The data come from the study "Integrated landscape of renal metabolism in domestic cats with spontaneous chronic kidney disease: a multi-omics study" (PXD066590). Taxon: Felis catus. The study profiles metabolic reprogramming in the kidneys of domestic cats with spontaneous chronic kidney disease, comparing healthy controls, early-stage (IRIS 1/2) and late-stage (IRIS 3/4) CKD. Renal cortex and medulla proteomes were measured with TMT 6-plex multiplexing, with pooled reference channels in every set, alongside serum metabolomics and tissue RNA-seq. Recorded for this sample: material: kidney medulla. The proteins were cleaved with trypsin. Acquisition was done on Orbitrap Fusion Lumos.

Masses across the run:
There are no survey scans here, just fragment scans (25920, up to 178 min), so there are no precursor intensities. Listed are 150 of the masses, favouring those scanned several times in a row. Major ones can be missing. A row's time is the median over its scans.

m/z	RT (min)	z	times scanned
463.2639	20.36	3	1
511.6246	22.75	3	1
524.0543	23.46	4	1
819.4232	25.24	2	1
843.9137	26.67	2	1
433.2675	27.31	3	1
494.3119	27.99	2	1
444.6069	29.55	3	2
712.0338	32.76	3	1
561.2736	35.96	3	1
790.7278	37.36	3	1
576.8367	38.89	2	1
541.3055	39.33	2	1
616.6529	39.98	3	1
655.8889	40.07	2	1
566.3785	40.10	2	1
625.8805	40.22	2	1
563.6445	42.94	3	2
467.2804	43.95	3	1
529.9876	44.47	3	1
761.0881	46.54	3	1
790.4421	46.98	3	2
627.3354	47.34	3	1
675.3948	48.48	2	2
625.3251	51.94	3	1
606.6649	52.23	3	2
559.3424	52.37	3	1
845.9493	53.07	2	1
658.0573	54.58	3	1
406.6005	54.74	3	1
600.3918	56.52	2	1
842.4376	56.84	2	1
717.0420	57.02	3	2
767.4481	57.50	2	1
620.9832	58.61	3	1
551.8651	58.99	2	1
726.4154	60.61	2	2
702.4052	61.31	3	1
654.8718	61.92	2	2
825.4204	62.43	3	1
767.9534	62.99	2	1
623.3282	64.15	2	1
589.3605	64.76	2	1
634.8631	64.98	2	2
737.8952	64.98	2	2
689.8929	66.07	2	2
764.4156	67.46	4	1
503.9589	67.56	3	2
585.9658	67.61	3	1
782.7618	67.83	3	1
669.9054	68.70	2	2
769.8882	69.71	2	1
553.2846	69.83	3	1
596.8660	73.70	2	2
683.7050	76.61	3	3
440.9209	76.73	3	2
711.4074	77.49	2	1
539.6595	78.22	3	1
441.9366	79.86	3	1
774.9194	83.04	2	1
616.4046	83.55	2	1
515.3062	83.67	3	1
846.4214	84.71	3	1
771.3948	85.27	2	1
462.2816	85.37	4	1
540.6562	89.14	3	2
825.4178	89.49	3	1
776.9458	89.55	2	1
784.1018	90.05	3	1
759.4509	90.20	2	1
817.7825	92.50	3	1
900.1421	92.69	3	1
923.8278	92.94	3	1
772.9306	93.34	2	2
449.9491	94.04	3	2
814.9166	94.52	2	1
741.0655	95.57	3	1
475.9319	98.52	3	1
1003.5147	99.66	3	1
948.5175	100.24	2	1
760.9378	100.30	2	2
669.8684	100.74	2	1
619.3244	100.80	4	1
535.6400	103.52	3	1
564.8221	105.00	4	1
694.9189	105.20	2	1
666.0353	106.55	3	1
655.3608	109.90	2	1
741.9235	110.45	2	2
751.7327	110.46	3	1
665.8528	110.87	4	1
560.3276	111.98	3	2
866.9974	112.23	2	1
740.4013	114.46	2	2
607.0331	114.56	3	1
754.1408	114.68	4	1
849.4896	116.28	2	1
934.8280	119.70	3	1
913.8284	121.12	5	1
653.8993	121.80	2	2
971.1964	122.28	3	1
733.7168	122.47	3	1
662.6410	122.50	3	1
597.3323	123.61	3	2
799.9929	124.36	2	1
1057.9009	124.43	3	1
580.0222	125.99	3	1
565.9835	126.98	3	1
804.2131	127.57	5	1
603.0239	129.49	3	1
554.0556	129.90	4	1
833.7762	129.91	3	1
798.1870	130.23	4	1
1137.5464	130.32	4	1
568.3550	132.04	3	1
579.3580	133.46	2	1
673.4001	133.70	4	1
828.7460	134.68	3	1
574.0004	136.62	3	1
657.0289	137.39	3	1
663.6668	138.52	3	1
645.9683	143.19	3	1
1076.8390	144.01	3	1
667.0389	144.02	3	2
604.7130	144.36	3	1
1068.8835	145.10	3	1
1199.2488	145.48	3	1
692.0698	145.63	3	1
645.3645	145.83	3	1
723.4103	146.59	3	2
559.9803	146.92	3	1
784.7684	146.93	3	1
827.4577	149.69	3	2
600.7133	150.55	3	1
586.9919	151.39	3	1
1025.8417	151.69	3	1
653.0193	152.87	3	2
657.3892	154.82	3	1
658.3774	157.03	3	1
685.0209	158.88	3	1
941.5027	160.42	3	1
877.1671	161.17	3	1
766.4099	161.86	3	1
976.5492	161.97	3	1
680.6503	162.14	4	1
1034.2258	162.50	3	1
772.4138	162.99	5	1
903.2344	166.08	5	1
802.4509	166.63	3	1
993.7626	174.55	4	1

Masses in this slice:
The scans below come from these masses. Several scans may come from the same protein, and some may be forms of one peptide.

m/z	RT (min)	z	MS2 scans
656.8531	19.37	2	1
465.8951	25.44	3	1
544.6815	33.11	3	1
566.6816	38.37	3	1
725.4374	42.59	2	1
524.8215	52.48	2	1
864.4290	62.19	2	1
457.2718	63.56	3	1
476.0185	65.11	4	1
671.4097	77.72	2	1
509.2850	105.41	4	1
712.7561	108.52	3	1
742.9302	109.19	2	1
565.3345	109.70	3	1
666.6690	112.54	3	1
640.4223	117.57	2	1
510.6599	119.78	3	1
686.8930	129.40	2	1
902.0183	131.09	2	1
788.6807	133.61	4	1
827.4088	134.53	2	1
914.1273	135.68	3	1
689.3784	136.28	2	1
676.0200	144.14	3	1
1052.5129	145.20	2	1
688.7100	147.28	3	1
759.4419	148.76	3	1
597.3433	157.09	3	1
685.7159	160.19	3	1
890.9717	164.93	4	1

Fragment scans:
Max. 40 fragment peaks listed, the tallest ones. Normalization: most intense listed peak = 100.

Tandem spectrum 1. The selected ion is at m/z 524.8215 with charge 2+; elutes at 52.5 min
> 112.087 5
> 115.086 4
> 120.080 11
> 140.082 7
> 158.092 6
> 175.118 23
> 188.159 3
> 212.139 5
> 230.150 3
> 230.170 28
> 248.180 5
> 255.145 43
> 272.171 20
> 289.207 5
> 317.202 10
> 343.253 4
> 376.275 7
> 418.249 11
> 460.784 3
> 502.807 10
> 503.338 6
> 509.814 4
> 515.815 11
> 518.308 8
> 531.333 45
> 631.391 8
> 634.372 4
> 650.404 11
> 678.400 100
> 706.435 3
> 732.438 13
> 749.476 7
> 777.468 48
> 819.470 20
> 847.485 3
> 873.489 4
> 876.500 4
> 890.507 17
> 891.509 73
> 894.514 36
Fragment assignments: 112.087 is imm R-17; 120.080 is imm F; 158.092 is y1-17; 175.118 is y1; 230.170 is tag ion; 255.145 is y2-17; 272.171 is y2; 289.207 is a1; 317.202 is b1; 418.249 is b2; 503.338 is a3; 515.815 is p-18^2; 518.308 is y4; 531.333 is b3; 631.391 is y5; 650.404 is a4; 678.400 is b4; 732.438 is y6; 749.476 is a5; 777.468 is b5
Peptide call: [TMT6plex]-STLFVPR (secure)

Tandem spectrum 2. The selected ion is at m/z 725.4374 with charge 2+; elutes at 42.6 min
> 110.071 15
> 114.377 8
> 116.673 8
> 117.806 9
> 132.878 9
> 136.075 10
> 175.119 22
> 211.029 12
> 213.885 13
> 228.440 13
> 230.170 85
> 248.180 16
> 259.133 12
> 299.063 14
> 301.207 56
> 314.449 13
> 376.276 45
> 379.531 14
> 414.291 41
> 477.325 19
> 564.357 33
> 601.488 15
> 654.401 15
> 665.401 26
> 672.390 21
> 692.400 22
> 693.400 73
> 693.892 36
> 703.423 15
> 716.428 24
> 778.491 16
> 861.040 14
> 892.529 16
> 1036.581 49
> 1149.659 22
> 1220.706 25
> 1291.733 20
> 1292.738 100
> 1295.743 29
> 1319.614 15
Fragment assignments: 230.170 is tag ion; 301.207 is b1; 376.276 is y1; 414.291 is b2; 477.325 is y2; 564.357 is y3; 665.401 is y4; 672.390 is b5; 716.428 is p-18^2; 778.491 is y5; 892.529 is y6; 1036.581 is y8; 1149.659 is y9
Peptide call: [TMT6plex]-ALGSNLTSTK[TMT6plex] (secure)

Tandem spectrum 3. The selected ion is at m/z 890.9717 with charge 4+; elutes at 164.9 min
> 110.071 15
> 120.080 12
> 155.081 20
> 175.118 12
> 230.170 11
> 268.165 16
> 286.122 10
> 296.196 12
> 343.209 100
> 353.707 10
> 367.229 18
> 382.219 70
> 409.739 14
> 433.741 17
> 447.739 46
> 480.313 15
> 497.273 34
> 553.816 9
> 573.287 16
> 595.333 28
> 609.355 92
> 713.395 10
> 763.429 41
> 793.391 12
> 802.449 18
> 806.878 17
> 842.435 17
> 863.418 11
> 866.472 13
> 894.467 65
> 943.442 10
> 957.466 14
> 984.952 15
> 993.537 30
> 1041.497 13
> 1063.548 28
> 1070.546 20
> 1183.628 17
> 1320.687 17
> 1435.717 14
Fragment assignments: 110.071 is imm H; 120.080 is imm F; 155.081 is internal-PG; 175.118 is y1; 230.170 is tag ion; 268.165 is internal-PGI; 286.122 is internal-PGM; 343.209 is y3; 353.707 is b4^2; 367.229 is b1; 382.219 is b5^2; 447.739 is b6^2; 480.313 is b2; 497.273 is b7^2; 553.816 is b8^2; 595.333 is b9-18^2; 609.355 is b3; 713.395 is y7; 763.429 is b5; 842.435 is y8; 866.472 is a6; 894.467 is b6; 957.466 is y9; 993.537 is b7; 1063.548 is y19^2; 1070.546 is y10; 1183.628 is y11; 1320.687 is y12; 1435.717 is y13
Peptide call: [TMT6plex]-HLEPGMVLTVEPGIYFIDHLLDEALADPAR (secure)

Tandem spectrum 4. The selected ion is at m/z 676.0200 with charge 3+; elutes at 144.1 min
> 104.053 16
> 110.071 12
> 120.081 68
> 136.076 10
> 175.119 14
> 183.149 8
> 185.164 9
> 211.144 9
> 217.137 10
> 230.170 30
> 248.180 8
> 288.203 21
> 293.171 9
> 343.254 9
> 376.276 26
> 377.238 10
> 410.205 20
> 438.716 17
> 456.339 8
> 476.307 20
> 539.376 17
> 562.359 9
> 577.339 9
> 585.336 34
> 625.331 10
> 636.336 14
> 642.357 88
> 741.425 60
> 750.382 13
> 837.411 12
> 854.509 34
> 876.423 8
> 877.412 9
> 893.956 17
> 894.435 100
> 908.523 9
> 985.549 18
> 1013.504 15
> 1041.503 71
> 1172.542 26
Fragment assignments: 104.053 is imm M; 120.081 is imm F; 175.119 is y1; 230.170 is tag ion; 288.203 is y2; 293.171 is y5^2; 377.238 is b1; 476.307 is b2; 585.336 is y5; 625.331 is y6-17; 636.336 is b3; 642.357 is y6; 741.425 is y7; 750.382 is b4; 837.411 is b5; 854.509 is y8; 876.423 is b6-18; 877.412 is b6-17; 894.435 is b6; 985.549 is y9; 1013.504 is a7; 1041.503 is b7; 1172.542 is b8
Peptide call: [TMT6plex]-FVC[Carbamidomethyl]NSGFMLVGPAEIR (secure)

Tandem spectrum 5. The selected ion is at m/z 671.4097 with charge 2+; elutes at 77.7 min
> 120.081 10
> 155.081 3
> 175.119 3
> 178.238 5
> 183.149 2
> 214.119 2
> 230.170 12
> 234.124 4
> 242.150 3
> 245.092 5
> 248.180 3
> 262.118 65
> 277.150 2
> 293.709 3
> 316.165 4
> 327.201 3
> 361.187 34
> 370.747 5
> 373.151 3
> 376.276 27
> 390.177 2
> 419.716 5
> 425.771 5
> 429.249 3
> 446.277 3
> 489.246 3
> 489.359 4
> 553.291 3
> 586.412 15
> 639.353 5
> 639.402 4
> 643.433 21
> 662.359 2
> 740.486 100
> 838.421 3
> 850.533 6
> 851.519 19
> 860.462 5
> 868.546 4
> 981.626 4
Fragment assignments: 120.081 is imm F; 155.081 is internal-PG; 214.119 is internal-NV; 230.170 is tag ion; 234.124 is a2; 242.150 is internal-IQ; 245.092 is b2-17; 262.118 is b2; 327.201 is internal-NVI; 361.187 is b3; 370.747 is y5^2; 376.276 is y1; 489.359 is y2; 586.412 is y3; 643.433 is y4; 740.486 is y5; 851.519 is y6-17; 868.546 is y6; 981.626 is y7
Peptide call: FNVIQPGPIK[TMT6plex] (secure)

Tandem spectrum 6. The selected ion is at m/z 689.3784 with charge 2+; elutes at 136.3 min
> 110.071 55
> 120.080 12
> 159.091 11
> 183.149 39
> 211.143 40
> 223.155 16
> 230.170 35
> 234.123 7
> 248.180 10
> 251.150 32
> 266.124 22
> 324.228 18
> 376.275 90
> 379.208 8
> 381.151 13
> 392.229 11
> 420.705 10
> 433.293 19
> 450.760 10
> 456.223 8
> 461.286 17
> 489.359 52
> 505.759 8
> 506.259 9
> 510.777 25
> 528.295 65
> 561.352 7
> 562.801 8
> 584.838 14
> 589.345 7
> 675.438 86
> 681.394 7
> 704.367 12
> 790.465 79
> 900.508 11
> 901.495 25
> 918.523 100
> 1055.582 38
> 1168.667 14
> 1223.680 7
Fragment assignments: none
Peptide call: no confident match

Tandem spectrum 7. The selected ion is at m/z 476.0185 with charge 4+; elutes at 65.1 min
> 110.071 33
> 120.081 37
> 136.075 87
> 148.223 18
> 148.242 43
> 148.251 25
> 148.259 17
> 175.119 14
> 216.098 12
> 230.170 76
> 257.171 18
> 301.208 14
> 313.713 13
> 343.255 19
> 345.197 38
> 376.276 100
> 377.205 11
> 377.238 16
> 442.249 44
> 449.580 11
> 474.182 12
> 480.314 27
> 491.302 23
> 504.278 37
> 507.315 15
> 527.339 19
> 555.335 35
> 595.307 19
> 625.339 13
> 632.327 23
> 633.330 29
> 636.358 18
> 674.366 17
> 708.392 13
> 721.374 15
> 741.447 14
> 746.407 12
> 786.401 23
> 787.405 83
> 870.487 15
Fragment assignments: 110.071 is imm H; 230.170 is tag ion; 257.171 is y2^2; 313.713 is y3^2; 345.197 is b1; 376.276 is y1; 442.249 is b2; 449.580 is y9^3; 504.278 is y6^2; 527.339 is a3; 555.335 is b3; 625.339 is y8^2; 741.447 is y4; 870.487 is y5
Peptide call: [TMT6plex]-DPLPELHEDLHK[TMT6plex] (secure)

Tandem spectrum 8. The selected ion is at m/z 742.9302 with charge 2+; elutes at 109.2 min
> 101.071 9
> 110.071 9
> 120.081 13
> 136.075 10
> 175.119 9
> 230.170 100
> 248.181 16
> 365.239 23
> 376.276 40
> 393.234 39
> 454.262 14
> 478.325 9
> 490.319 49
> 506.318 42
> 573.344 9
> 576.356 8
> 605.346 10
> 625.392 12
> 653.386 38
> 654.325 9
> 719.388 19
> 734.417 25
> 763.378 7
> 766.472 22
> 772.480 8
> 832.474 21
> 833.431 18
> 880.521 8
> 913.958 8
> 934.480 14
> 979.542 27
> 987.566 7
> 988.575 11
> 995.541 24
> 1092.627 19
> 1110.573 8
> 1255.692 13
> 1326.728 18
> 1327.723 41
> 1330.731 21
Fragment assignments: 120.081 is imm F; 136.075 is imm Y; 230.170 is tag ion; 365.239 is a1; 376.276 is y1; 393.234 is b1; 478.325 is a2; 490.319 is y2; 506.318 is b2; 605.346 is y3; 625.392 is a3; 653.386 is b3; 719.388 is y4; 734.417 is p-17^2; 766.472 is b4; 832.474 is y5; 880.521 is b5; 979.542 is y6; 995.541 is b6; 1092.627 is y7
Peptide call: [TMT6plex]-YLFLNDNK[TMT6plex] (secure)

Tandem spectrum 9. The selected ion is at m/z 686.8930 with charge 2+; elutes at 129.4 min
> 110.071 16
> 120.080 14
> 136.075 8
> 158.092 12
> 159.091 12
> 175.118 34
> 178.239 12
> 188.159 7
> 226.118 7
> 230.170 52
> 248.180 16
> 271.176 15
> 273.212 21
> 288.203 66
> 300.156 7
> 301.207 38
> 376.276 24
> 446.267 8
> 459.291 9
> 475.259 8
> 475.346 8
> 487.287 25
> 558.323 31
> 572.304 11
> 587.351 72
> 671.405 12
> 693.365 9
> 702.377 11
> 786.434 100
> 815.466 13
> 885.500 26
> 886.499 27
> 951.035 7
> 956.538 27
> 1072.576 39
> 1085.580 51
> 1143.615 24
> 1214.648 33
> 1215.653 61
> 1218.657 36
Fragment assignments: 158.092 is y1-17; 159.091 is imm W; 175.118 is y1; 230.170 is tag ion; 271.176 is y2-17; 273.212 is a1; 288.203 is y2; 300.156 is internal-ALD; 301.207 is b1; 459.291 is a2; 487.287 is b2; 558.323 is b3; 587.351 is y5; 671.405 is b4; 702.377 is y6; 786.434 is b5; 815.466 is y7; 885.500 is b6; 886.499 is y8; 956.538 is b7; 1072.576 is y9; 1085.580 is b8
Peptide call: [TMT6plex]-AWALDVAELR (secure)

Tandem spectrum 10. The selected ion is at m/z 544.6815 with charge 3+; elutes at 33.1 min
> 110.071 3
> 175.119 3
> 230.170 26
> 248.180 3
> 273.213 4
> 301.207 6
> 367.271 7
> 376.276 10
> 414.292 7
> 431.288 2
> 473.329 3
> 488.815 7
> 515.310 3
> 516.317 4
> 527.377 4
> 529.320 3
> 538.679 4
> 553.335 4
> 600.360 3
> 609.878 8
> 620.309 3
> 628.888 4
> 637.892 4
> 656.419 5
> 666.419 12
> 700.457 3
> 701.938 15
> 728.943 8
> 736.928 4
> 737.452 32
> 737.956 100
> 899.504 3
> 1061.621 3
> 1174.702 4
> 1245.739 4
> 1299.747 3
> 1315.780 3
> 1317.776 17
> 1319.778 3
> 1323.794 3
Fragment assignments: 230.170 is tag ion; 273.213 is a1; 301.207 is b1; 367.271 is y2^2; 376.276 is y1; 414.292 is b2; 488.815 is y4^2; 527.377 is b3; 538.679 is p-18^3; 553.335 is y5^2; 609.878 is y6^2; 628.888 is b7^2; 656.419 is b4; 666.419 is y7^2; 899.504 is b6
Peptide call: [TMT6plex]-ALLENEK[TMT6plex]K[TMT6plex] (secure)

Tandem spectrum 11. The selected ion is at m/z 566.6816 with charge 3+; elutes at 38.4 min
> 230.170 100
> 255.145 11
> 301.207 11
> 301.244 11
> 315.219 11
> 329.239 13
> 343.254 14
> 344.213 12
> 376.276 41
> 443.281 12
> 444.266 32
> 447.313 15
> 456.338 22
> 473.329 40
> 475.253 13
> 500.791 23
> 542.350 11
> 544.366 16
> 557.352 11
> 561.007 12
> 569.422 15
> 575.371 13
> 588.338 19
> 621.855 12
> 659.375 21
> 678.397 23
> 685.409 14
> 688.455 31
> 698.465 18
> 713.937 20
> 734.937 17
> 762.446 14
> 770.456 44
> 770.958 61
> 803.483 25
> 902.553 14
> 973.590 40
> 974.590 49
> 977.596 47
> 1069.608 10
Fragment assignments: 230.170 is tag ion; 255.145 is y2-17; 315.219 is y3^2; 343.254 is b1; 456.338 is b2; 500.791 is y6^2; 561.007 is p-17^3; 569.422 is b3; 621.855 is y8^2; 678.397 is y9^2; 698.465 is b4; 713.937 is b8^2; 1069.608 is b7
Peptide call: [TMT6plex]-LIIENQEK[TMT6plex]PR (secure)

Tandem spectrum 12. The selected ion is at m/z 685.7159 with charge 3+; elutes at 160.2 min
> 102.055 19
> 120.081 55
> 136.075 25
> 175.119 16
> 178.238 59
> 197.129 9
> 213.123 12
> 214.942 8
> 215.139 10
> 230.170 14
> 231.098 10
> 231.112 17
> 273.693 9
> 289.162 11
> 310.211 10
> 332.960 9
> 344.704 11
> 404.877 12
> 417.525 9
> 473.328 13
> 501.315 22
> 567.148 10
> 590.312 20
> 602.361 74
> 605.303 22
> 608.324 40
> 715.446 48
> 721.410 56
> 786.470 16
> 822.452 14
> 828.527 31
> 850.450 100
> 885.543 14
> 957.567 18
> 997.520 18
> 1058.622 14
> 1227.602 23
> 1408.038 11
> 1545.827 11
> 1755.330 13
Fragment assignments: 102.055 is imm E; 120.081 is imm F; 175.119 is y1; 197.129 is internal-LT-18; 215.139 is internal-LT; 230.170 is tag ion; 231.098 is internal-TE; 289.162 is y2; 501.315 is y4; 590.312 is b4-18; 602.361 is y5; 608.324 is b4; 715.446 is y6; 721.410 is b5; 822.452 is a6; 828.527 is y7; 850.450 is b6; 957.567 is y8; 997.520 is b7; 1058.622 is y9; 1227.602 is b9
Peptide call: [TMT6plex]-FGSSLEFTELLTLVNR (secure)

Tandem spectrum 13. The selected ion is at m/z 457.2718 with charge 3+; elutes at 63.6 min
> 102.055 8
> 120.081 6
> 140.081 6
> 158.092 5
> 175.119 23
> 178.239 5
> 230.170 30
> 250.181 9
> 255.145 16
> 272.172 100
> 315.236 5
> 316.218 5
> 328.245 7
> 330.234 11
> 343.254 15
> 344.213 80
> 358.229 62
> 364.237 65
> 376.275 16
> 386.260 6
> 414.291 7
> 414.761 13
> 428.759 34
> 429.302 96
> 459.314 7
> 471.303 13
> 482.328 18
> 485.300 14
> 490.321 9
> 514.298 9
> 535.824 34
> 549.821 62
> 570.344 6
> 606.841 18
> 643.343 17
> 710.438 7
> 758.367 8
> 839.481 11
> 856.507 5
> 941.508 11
Fragment assignments: 102.055 is imm E; 158.092 is y1-17; 175.119 is y1; 230.170 is tag ion; 250.181 is b2^2; 255.145 is y2-17; 272.172 is y2; 343.254 is b1; 364.237 is b4^2; 428.759 is b5^2; 482.328 is b2-17; 485.300 is b6^2; 514.298 is y4; 549.821 is b7^2; 643.343 is y5; 710.438 is b4-17; 758.367 is y6; 839.481 is b5-17; 856.507 is b5
Peptide call: [TMT6plex]-IRIDELEPR (secure)

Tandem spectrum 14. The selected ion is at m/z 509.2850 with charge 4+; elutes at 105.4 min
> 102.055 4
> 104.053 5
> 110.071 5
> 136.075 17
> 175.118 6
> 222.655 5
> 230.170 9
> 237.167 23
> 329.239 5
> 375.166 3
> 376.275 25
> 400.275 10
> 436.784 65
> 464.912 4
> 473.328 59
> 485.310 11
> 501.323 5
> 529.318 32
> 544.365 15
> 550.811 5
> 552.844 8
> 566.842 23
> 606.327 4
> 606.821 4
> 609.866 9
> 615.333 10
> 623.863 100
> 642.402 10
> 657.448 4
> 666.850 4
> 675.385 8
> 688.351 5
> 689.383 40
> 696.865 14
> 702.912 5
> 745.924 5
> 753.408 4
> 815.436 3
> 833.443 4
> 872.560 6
Fragment assignments: 102.055 is imm E; 136.075 is imm Y; 175.118 is y1; 222.655 is y3^2; 230.170 is tag ion; 329.239 is b1; 400.275 is b2; 464.912 is y10^3; 501.323 is a3; 529.318 is b3; 550.811 is y8^2; 606.327 is y9-18^2; 606.821 is y9-17^2; 615.333 is y9^2; 642.402 is b4; 688.351 is y10-17^2; 696.865 is y10^2; 753.408 is y11^2
Peptide call: [TMT6plex]-VAEIYEEELRELRR (secure)

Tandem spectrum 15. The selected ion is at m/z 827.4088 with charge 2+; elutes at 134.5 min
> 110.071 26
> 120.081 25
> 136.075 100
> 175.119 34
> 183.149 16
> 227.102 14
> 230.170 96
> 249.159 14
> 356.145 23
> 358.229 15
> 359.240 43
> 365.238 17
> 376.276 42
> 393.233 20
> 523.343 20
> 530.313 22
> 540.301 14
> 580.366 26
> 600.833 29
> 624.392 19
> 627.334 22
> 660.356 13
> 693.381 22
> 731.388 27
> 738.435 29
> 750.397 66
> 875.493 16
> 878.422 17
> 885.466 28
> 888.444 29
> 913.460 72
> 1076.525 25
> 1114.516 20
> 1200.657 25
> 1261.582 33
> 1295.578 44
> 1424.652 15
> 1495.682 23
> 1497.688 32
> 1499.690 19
Fragment assignments: 120.081 is imm F; 136.075 is imm Y; 175.119 is y1; 230.170 is tag ion; 359.240 is y3; 365.238 is a1; 393.233 is b1; 540.301 is b2; 627.334 is b3; 888.444 is b5; 1114.516 is y9; 1261.582 is y10; 1295.578 is b8
Peptide call: [TMT6plex]-YFSFNYEDLAR (secure)

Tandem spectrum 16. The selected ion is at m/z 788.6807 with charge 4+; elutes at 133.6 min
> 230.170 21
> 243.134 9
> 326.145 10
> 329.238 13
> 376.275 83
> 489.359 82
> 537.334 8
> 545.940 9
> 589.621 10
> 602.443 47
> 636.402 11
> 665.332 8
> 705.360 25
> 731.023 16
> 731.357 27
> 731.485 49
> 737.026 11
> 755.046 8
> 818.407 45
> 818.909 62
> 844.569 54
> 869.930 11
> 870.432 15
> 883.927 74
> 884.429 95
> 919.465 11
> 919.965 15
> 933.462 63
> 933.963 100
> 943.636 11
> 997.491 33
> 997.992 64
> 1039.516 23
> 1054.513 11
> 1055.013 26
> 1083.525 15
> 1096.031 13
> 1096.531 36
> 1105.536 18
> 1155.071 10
Fragment assignments: 230.170 is tag ion; 243.134 is internal-LE; 329.238 is b1; 376.275 is y1; 489.359 is y2; 537.334 is b3; 545.940 is b12^3; 589.621 is b13^3; 602.443 is y3; 636.402 is b4; 665.332 is b15^3; 705.360 is b10^2; 731.485 is y4; 737.026 is b17^3; 818.407 is b12^2; 818.909 is b12^2 isotope; 844.569 is y5; 883.927 is b13^2; 884.429 is b13^2 isotope; 933.462 is b14^2; 933.963 is b14^2 isotope; 943.636 is y6; 997.491 is b15^2; 997.992 is b15^2 isotope; 1039.516 is b7; 1054.513 is b16^2; 1055.013 is b16^2 isotope; 1096.031 is b17-18^2; 1096.531 is b17-17^2
Peptide call: [TMT6plex]-VHAVQC[Carbamidomethyl]DVRDPEMVQNTVLELIK[TMT6plex] (secure)

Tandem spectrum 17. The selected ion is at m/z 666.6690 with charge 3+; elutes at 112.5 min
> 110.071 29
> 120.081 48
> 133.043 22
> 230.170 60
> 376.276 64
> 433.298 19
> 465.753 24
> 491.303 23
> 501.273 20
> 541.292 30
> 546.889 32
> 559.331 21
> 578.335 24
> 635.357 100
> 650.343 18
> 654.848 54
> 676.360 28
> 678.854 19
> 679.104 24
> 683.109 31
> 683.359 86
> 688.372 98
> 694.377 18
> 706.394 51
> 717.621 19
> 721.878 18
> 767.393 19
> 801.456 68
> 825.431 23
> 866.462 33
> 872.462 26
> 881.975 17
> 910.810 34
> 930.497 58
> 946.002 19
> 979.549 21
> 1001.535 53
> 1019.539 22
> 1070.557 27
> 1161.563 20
Fragment assignments: 133.043 is imm C(cam); 230.170 is tag ion; 376.276 is y1; 491.303 is y2; 559.331 is b3; 578.335 is y3; 635.357 is y4; 688.372 is b4; 706.394 is y5; 801.456 is b5; 930.497 is b6; 1001.535 is b7; 1161.563 is b8
Peptide call: [TMT6plex]-TVEEIEAC[Carbamidomethyl]MAGSDK[TMT6plex] (secure)

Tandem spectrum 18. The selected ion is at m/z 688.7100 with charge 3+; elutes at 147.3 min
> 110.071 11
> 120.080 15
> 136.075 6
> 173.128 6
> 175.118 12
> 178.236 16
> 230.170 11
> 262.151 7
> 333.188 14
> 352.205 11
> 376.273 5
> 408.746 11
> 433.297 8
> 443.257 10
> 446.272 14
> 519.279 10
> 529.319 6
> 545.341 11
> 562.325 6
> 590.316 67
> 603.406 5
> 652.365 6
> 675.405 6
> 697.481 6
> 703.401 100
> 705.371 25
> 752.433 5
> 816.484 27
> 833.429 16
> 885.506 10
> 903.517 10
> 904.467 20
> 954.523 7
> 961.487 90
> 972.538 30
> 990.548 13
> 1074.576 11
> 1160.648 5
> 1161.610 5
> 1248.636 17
Fragment assignments: 175.118 is y1; 230.170 is tag ion; 262.151 is y2; 333.188 is y3; 446.272 is y4; 519.279 is b3; 545.341 is y5; 562.325 is a4; 590.316 is b4; 675.405 is a5; 703.401 is b5; 705.371 is y6; 816.484 is b6; 833.429 is y7; 885.506 is b7-18; 903.517 is b7; 904.467 is y8; 961.487 is y9; 972.538 is b8-18; 990.548 is b8; 1074.576 is y10; 1160.648 is b10; 1161.610 is y11; 1248.636 is y12
Peptide call: [TMT6plex]-GMTALLSSLGAQC[Carbamidomethyl]VIASR (secure)

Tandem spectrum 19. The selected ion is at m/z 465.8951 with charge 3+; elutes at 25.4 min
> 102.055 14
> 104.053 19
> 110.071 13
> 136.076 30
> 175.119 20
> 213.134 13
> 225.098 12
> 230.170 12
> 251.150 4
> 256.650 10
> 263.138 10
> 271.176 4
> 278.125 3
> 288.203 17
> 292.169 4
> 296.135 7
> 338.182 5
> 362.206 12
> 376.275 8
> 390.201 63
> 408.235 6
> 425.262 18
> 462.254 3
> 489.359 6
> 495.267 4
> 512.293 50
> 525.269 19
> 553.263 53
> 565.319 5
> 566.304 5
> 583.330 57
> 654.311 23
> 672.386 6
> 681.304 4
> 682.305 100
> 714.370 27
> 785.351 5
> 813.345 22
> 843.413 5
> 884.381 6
Fragment assignments: 102.055 is imm E; 104.053 is imm M; 110.071 is imm H; 136.076 is imm Y; 175.119 is y1; 213.134 is y3^2; 225.098 is internal-SH; 230.170 is tag ion; 251.150 is internal-HL; 256.650 is y4^2; 271.176 is y2-17; 278.125 is internal-ASH-18; 288.203 is y2; 292.169 is y5^2; 296.135 is internal-ASH; 338.182 is internal-SHL; 362.206 is a1; 390.201 is b1; 408.235 is y3-17; 425.262 is y3; 495.267 is y4-17; 512.293 is y4; 525.269 is a2; 553.263 is b2; 565.319 is y5-18; 566.304 is y5-17; 583.330 is y5; 654.311 is a3; 682.305 is b3; 714.370 is y6; 785.351 is a4; 813.345 is b4; 843.413 is y7; 884.381 is b5
Peptide call: [TMT6plex]-C[Carbamidomethyl]YEMASHLR (secure)

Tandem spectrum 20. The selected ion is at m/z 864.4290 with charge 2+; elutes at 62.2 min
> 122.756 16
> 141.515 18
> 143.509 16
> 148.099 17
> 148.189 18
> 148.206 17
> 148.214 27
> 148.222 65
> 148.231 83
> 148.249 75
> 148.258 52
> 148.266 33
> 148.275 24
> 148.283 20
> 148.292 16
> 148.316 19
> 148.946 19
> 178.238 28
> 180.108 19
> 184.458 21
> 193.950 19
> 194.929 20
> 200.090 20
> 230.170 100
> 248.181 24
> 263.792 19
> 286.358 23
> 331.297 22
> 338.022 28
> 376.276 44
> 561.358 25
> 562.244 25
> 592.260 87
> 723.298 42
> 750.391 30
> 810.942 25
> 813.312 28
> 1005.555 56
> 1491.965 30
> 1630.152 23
Fragment assignments: 230.170 is tag ion; 376.276 is y1; 561.358 is y3; 592.260 is b3; 723.298 is b4; 1005.555 is y7
Peptide call: [TMT6plex]-SC[Carbamidomethyl]DMPAFENAK[TMT6plex] (probable)

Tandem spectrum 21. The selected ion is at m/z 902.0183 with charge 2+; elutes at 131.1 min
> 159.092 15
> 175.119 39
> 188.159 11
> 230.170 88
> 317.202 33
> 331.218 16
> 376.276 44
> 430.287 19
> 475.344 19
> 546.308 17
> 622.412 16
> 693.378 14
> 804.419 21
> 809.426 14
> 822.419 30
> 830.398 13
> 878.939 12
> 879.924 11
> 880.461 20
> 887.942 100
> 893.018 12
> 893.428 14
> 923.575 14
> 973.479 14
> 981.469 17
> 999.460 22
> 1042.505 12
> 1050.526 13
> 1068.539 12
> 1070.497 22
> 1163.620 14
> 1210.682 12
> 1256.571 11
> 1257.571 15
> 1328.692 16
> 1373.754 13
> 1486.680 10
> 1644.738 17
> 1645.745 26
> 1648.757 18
Fragment assignments: 230.170 is tag ion; 331.218 is b1; 376.276 is y1; 430.287 is b2; 475.344 is y2; 622.412 is y3; 809.426 is b5; 880.461 is b6; 893.018 is p-18^2; 923.575 is y6; 1050.526 is b8-18; 1068.539 is b8; 1163.620 is b9-18; 1210.682 is y9; 1328.692 is b10; 1373.754 is y10
Peptide call: [TMT6plex]-TVYSEATSLFVK[TMT6plex] (secure)

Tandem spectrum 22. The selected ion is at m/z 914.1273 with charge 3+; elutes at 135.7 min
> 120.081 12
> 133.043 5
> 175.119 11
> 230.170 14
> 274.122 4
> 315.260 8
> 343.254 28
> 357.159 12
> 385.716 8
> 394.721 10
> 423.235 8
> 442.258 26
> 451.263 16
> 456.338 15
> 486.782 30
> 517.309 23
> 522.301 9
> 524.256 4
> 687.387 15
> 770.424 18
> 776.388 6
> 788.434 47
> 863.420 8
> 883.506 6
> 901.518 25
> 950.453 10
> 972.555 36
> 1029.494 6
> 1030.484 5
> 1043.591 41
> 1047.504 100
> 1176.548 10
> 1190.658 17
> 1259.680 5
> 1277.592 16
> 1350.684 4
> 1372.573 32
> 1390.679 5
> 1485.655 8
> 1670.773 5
Fragment assignments: 120.081 is imm F; 133.043 is imm C(cam); 175.119 is y1; 230.170 is tag ion; 274.122 is internal-C[Carbamidomethyl]L; 315.260 is a1; 343.254 is b1; 517.309 is y5; 524.256 is y11^2; 687.387 is b5; 770.424 is b6-18; 776.388 is y8; 788.434 is b6; 863.420 is y9; 883.506 is b7-18; 901.518 is b7; 950.453 is y10; 972.555 is b8; 1029.494 is y11-18; 1030.484 is y11-17; 1043.591 is b9; 1047.504 is y11; 1176.548 is y12; 1190.658 is b10; 1277.592 is y13; 1350.684 is b11; 1390.679 is y14
Peptide call: [TMT6plex]-LASGETIAAFC[Carbamidomethyl]LTEPSSGSDAASIR (secure)

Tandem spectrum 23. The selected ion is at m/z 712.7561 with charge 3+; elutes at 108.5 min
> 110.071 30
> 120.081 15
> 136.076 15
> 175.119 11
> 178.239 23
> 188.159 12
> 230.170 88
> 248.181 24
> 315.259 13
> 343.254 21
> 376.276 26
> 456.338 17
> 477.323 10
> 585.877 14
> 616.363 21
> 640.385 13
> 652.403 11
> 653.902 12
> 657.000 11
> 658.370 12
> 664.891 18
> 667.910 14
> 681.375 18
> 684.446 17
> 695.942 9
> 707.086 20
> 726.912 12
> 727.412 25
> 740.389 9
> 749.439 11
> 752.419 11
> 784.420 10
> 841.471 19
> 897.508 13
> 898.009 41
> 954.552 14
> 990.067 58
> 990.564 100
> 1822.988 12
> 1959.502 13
Fragment assignments: 136.076 is imm Y; 230.170 is tag ion; 315.259 is a1; 343.254 is b1; 376.276 is y1; 456.338 is b2; 477.323 is y2; 585.877 is b6^2; 640.385 is y3; 684.446 is b4; 707.086 is p-17^3; 726.912 is y7^2; 784.420 is y8^2; 897.508 is y10^2
Peptide call: [TMT6plex]-IIIDK[TMT6plex]EYYYTK[TMT6plex] (secure)

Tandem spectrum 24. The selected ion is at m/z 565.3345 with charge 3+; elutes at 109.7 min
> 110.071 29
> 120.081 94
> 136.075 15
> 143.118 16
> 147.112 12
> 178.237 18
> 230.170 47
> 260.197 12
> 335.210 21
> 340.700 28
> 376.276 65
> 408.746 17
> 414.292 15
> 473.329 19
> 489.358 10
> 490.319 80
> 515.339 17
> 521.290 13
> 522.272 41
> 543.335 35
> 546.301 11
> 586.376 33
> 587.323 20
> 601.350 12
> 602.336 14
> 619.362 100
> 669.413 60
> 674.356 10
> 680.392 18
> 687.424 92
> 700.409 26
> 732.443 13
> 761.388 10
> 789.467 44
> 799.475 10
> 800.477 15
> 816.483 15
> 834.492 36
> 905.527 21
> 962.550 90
Fragment assignments: 120.081 is imm F; 230.170 is tag ion; 376.276 is y1; 414.292 is b2; 490.319 is y2; 515.339 is b3; 546.301 is y8-17^2; 586.376 is b4; 601.350 is y3-18; 602.336 is y3-17; 619.362 is y3; 669.413 is b5-18; 687.424 is b5; 732.443 is y4; 789.467 is y5; 816.483 is b6-18; 834.492 is b6; 905.527 is b7; 962.550 is b8
Peptide call: [TMT6plex]-LATATFAGIENK[TMT6plex] (secure)

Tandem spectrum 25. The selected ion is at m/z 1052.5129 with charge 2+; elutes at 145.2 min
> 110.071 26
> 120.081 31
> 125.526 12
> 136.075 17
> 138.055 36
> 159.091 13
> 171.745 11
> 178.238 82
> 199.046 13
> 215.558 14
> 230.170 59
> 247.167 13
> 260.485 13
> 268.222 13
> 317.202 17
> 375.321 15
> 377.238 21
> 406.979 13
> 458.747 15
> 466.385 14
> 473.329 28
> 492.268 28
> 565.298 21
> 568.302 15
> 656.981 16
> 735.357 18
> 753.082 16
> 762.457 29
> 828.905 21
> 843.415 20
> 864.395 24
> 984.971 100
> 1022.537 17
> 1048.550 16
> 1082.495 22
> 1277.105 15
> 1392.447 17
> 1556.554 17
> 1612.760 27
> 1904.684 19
Fragment assignments: 120.081 is imm F; 230.170 is tag ion; 377.238 is b1; 492.268 is b2; 735.357 is b5; 864.395 is b6; 1022.537 is y9; 1082.495 is b8; 1612.760 is y15
Peptide call: [TMT6plex]-FDGGEEAFISGEFNSLR (probable)

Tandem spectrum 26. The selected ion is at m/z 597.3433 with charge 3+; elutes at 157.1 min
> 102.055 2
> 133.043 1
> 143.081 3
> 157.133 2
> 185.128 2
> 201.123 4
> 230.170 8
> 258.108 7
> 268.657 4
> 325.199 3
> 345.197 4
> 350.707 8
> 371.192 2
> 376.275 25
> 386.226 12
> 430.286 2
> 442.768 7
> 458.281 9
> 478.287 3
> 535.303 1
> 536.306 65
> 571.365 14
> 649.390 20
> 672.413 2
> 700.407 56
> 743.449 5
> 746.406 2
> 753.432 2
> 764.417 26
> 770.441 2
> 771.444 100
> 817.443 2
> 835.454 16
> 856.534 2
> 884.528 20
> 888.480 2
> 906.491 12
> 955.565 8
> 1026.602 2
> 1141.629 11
Fragment assignments: 102.055 is imm E; 133.043 is imm C(cam); 143.081 is internal-AA; 157.133 is internal-AI-28; 185.128 is internal-AI; 230.170 is tag ion; 258.108 is internal-AAD; 268.657 is y2^2; 325.199 is y3^2; 345.197 is b1; 371.192 is internal-IAAD; 376.275 is y1; 430.286 is a2; 458.281 is b2; 536.306 is y2; 571.365 is b3; 649.390 is y3; 672.413 is a4; 700.407 is b4; 743.449 is a5; 746.406 is y4-18; 753.432 is b5-18; 764.417 is y4; 771.444 is b5; 817.443 is y5-18; 835.454 is y5; 856.534 is a6; 884.528 is b6; 888.480 is y6-18; 906.491 is y6; 955.565 is b7; 1026.602 is b8; 1141.629 is b9
Peptide call: [TMT6plex]-DILEAIAADLC[Carbamidomethyl]K[TMT6plex] (secure)

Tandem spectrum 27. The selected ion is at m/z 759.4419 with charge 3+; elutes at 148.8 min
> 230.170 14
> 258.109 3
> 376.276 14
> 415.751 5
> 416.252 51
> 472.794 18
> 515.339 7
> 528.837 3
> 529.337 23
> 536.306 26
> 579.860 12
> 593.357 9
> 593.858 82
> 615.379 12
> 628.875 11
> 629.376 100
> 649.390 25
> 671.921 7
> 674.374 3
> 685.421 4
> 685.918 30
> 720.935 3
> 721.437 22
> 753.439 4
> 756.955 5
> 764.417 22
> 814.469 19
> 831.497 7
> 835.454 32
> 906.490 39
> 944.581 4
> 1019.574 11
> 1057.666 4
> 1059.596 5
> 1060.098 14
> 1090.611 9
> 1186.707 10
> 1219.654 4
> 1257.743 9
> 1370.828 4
Compared with scan 26, this peptide measures about 486.30 Da heavier. The peaks in common include scan 26's y1, y2, y3, y4, y5 and y6. Shifted by that mass: scan 26's b1 to 831.497 (b3 here), b2 to 944.581 (b4 here), b3 to 1057.666 (b5 here), b4 to 1186.707 (b6 here), b5 to 1257.743 (b7 here).
Fragment assignments: 230.170 is tag ion; 258.109 is internal-AAD; 376.276 is y1; 416.252 is b3^2; 472.794 is b4^2; 529.337 is b5^2; 536.306 is y2; 593.858 is b6^2; 629.376 is b7^2; 649.390 is y3; 685.918 is b8^2; 721.437 is b9^2; 753.439 is p-18^3; 756.955 is b10^2; 764.417 is y4; 814.469 is b11^2; 831.497 is b3; 835.454 is y5; 906.490 is y6; 944.581 is b4; 1019.574 is y7; 1057.666 is b5; 1090.611 is y8; 1186.707 is b6; 1219.654 is y9; 1257.743 is b7; 1370.828 is b8
Peptide call: [TMT6plex]-EK[TMT6plex]DILEAIAADLC[Carbamidomethyl]K[TMT6plex] (secure)

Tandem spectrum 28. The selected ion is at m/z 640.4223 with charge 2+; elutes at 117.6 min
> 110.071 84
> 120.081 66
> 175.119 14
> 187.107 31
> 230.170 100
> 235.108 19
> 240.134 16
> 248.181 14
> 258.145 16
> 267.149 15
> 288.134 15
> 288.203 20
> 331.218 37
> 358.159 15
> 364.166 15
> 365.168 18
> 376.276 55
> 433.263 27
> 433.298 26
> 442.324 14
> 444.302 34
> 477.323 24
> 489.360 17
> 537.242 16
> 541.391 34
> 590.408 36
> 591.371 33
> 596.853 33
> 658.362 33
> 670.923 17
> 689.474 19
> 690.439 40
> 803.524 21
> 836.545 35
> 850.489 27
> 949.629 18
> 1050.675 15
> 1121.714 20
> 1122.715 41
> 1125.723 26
Fragment assignments: 120.081 is imm F; 230.170 is tag ion; 331.218 is b1; 376.276 is y1; 444.302 is b2; 477.323 is y2; 590.408 is y3; 591.371 is b3; 689.474 is y4; 690.439 is b4; 803.524 is b5; 836.545 is y5; 949.629 is y6
Peptide call: [TMT6plex]-TIFVLTK[TMT6plex] (probable)

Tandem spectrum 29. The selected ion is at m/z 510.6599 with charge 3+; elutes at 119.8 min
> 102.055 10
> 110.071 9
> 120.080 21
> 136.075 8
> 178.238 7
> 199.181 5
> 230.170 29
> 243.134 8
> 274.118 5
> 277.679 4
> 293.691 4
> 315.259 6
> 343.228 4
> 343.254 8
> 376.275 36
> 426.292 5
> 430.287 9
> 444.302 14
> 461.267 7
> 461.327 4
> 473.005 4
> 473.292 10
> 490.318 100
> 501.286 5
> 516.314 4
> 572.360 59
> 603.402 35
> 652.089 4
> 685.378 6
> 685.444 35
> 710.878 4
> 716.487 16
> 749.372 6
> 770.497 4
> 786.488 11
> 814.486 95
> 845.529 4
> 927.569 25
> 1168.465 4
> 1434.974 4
Fragment assignments: 102.055 is imm E; 230.170 is tag ion; 243.134 is internal-LE; 293.691 is y3-17^2; 315.259 is a1; 343.254 is b1; 376.275 is y1; 426.292 is b2-18; 444.302 is b2; 473.292 is y2-17; 490.318 is y2; 572.360 is b3; 603.402 is y3; 685.444 is b4; 716.487 is y4; 786.488 is a5; 814.486 is b5; 845.529 is y5; 927.569 is b6
Peptide call: [TMT6plex]-LTQLELINK[TMT6plex] (secure)

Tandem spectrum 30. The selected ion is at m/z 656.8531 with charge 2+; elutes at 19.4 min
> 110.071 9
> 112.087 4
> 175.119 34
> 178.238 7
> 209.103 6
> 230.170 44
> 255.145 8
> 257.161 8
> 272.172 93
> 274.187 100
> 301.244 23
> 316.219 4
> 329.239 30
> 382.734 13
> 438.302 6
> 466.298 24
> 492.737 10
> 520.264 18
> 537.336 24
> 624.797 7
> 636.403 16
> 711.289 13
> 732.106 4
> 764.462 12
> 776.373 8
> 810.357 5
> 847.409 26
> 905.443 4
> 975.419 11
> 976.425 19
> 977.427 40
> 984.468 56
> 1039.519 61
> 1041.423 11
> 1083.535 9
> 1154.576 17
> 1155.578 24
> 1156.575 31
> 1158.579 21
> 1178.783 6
Compared with scan 16, this peptide measures about 1839.00 Da lighter. Recurring here: that scan's b1, b3, b4 and b7.
Fragment assignments: 110.071 is imm H; 112.087 is imm R-17; 175.119 is y1; 209.103 is internal-HA; 230.170 is tag ion; 257.161 is y2-17; 274.187 is y2; 301.244 is a1; 329.239 is b1; 382.734 is b5^2; 438.302 is a2; 466.298 is b2; 492.737 is y8^2; 520.264 is b7^2; 537.336 is b3; 636.403 is b4; 764.462 is b5; 776.373 is y6; 847.409 is y7; 984.468 is y8; 1039.519 is b7
Peptide call: [TMT6plex]-VHAVQC[Carbamidomethyl]DVR (secure)

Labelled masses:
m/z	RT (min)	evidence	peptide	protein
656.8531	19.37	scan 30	[TMT6plex]-VHAVQC[Carbamidomethyl]DVR	NADK
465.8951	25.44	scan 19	[TMT6plex]-C[Carbamidomethyl]YEMASHLR	PFN1
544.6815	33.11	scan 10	[TMT6plex]-ALLENEK[TMT6plex]K[TMT6plex]	MSN
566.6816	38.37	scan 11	[TMT6plex]-LIIENQEK[TMT6plex]PR	LYRM4
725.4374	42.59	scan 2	[TMT6plex]-ALGSNLTSTK[TMT6plex]	SYNE2
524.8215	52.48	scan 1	[TMT6plex]-STLFVPR	PEPD
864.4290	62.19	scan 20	[TMT6plex]-SC[Carbamidomethyl]DMPAFENAK[TMT6plex]	CFH
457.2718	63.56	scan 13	[TMT6plex]-IRIDELEPR	GANAB
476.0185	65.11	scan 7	[TMT6plex]-DPLPELHEDLHK[TMT6plex]	SYNE2
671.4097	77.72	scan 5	FNVIQPGPIK[TMT6plex]	NADK
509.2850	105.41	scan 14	[TMT6plex]-VAEIYEEELRELRR	DES
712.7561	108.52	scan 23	[TMT6plex]-IIIDK[TMT6plex]EYYYTK[TMT6plex]	COPS6
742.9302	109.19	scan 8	[TMT6plex]-YLFLNDNK[TMT6plex]	LRG1
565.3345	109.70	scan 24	[TMT6plex]-LATATFAGIENK[TMT6plex]	SLC25A12
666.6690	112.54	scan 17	[TMT6plex]-TVEEIEAC[Carbamidomethyl]MAGSDK[TMT6plex]	PEPD
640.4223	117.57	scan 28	[TMT6plex]-TIFVLTK[TMT6plex]	OPA1
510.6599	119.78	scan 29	[TMT6plex]-LTQLELINK[TMT6plex]	SYNE2
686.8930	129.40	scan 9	[TMT6plex]-AWALDVAELR	GPT
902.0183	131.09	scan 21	[TMT6plex]-TVYSEATSLFVK[TMT6plex]	THEM4
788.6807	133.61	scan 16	[TMT6plex]-VHAVQC[Carbamidomethyl]DVRDPEMVQNTVLELIK[TMT6plex]	NADK
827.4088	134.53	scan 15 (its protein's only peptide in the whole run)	[TMT6plex]-YFSFNYEDLAR	ENPP1 (rests on one peptide)
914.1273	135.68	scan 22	[TMT6plex]-LASGETIAAFC[Carbamidomethyl]LTEPSSGSDAASIR	ACADVL
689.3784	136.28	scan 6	not assigned	-
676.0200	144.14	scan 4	[TMT6plex]-FVC[Carbamidomethyl]NSGFMLVGPAEIR	CFH
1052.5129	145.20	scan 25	[TMT6plex]-FDGGEEAFISGEFNSLR	NADK
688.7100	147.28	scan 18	[TMT6plex]-GMTALLSSLGAQC[Carbamidomethyl]VIASR	NADK
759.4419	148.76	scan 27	[TMT6plex]-EK[TMT6plex]DILEAIAADLC[Carbamidomethyl]K[TMT6plex]	ALDH3A2
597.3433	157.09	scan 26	[TMT6plex]-DILEAIAADLC[Carbamidomethyl]K[TMT6plex]	ALDH3A2
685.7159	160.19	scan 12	[TMT6plex]-FGSSLEFTELLTLVNR	CASP6
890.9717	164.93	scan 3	[TMT6plex]-HLEPGMVLTVEPGIYFIDHLLDEALADPAR	PEPD

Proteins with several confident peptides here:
- Scans 1, 3 and 17: 3 peptides of Xaa-Pro dipeptidase (PEPD, A0ABI7X4S9). These scans cover residues 145-151, 454-483 and 523-536 of its 545 residues.
- Scans 2, 7 and 29: 3 peptides of Spectrin repeat containing nuclear envelope protein 2 (SYNE2, A0ABI7ZZI7). These scans cover residues 3406-3415, 5773-5784 and 6128-6136 of its 6849 residues.
- Scans 4 and 20: 2 peptides of Sushi domain-containing protein (CFH, A0ABI7ZF47). These scans cover residues 176-191 and 508-518 of its 1181 residues.
- Scans 5, 16, 18, 25 and 30: 5 peptides of 2,4-dienoyl-CoA reductase 1 (NADK, A0ABI7YMC4). These scans cover residues 271-288, 308-330, 432-441 and 496-512 of its 532 residues.
- Scans 26 and 27: 2 peptides of Aldehyde dehydrogenase (ALDH3A2, A0ABI7XY13). These scans cover residues 38-51 of its 515 residues.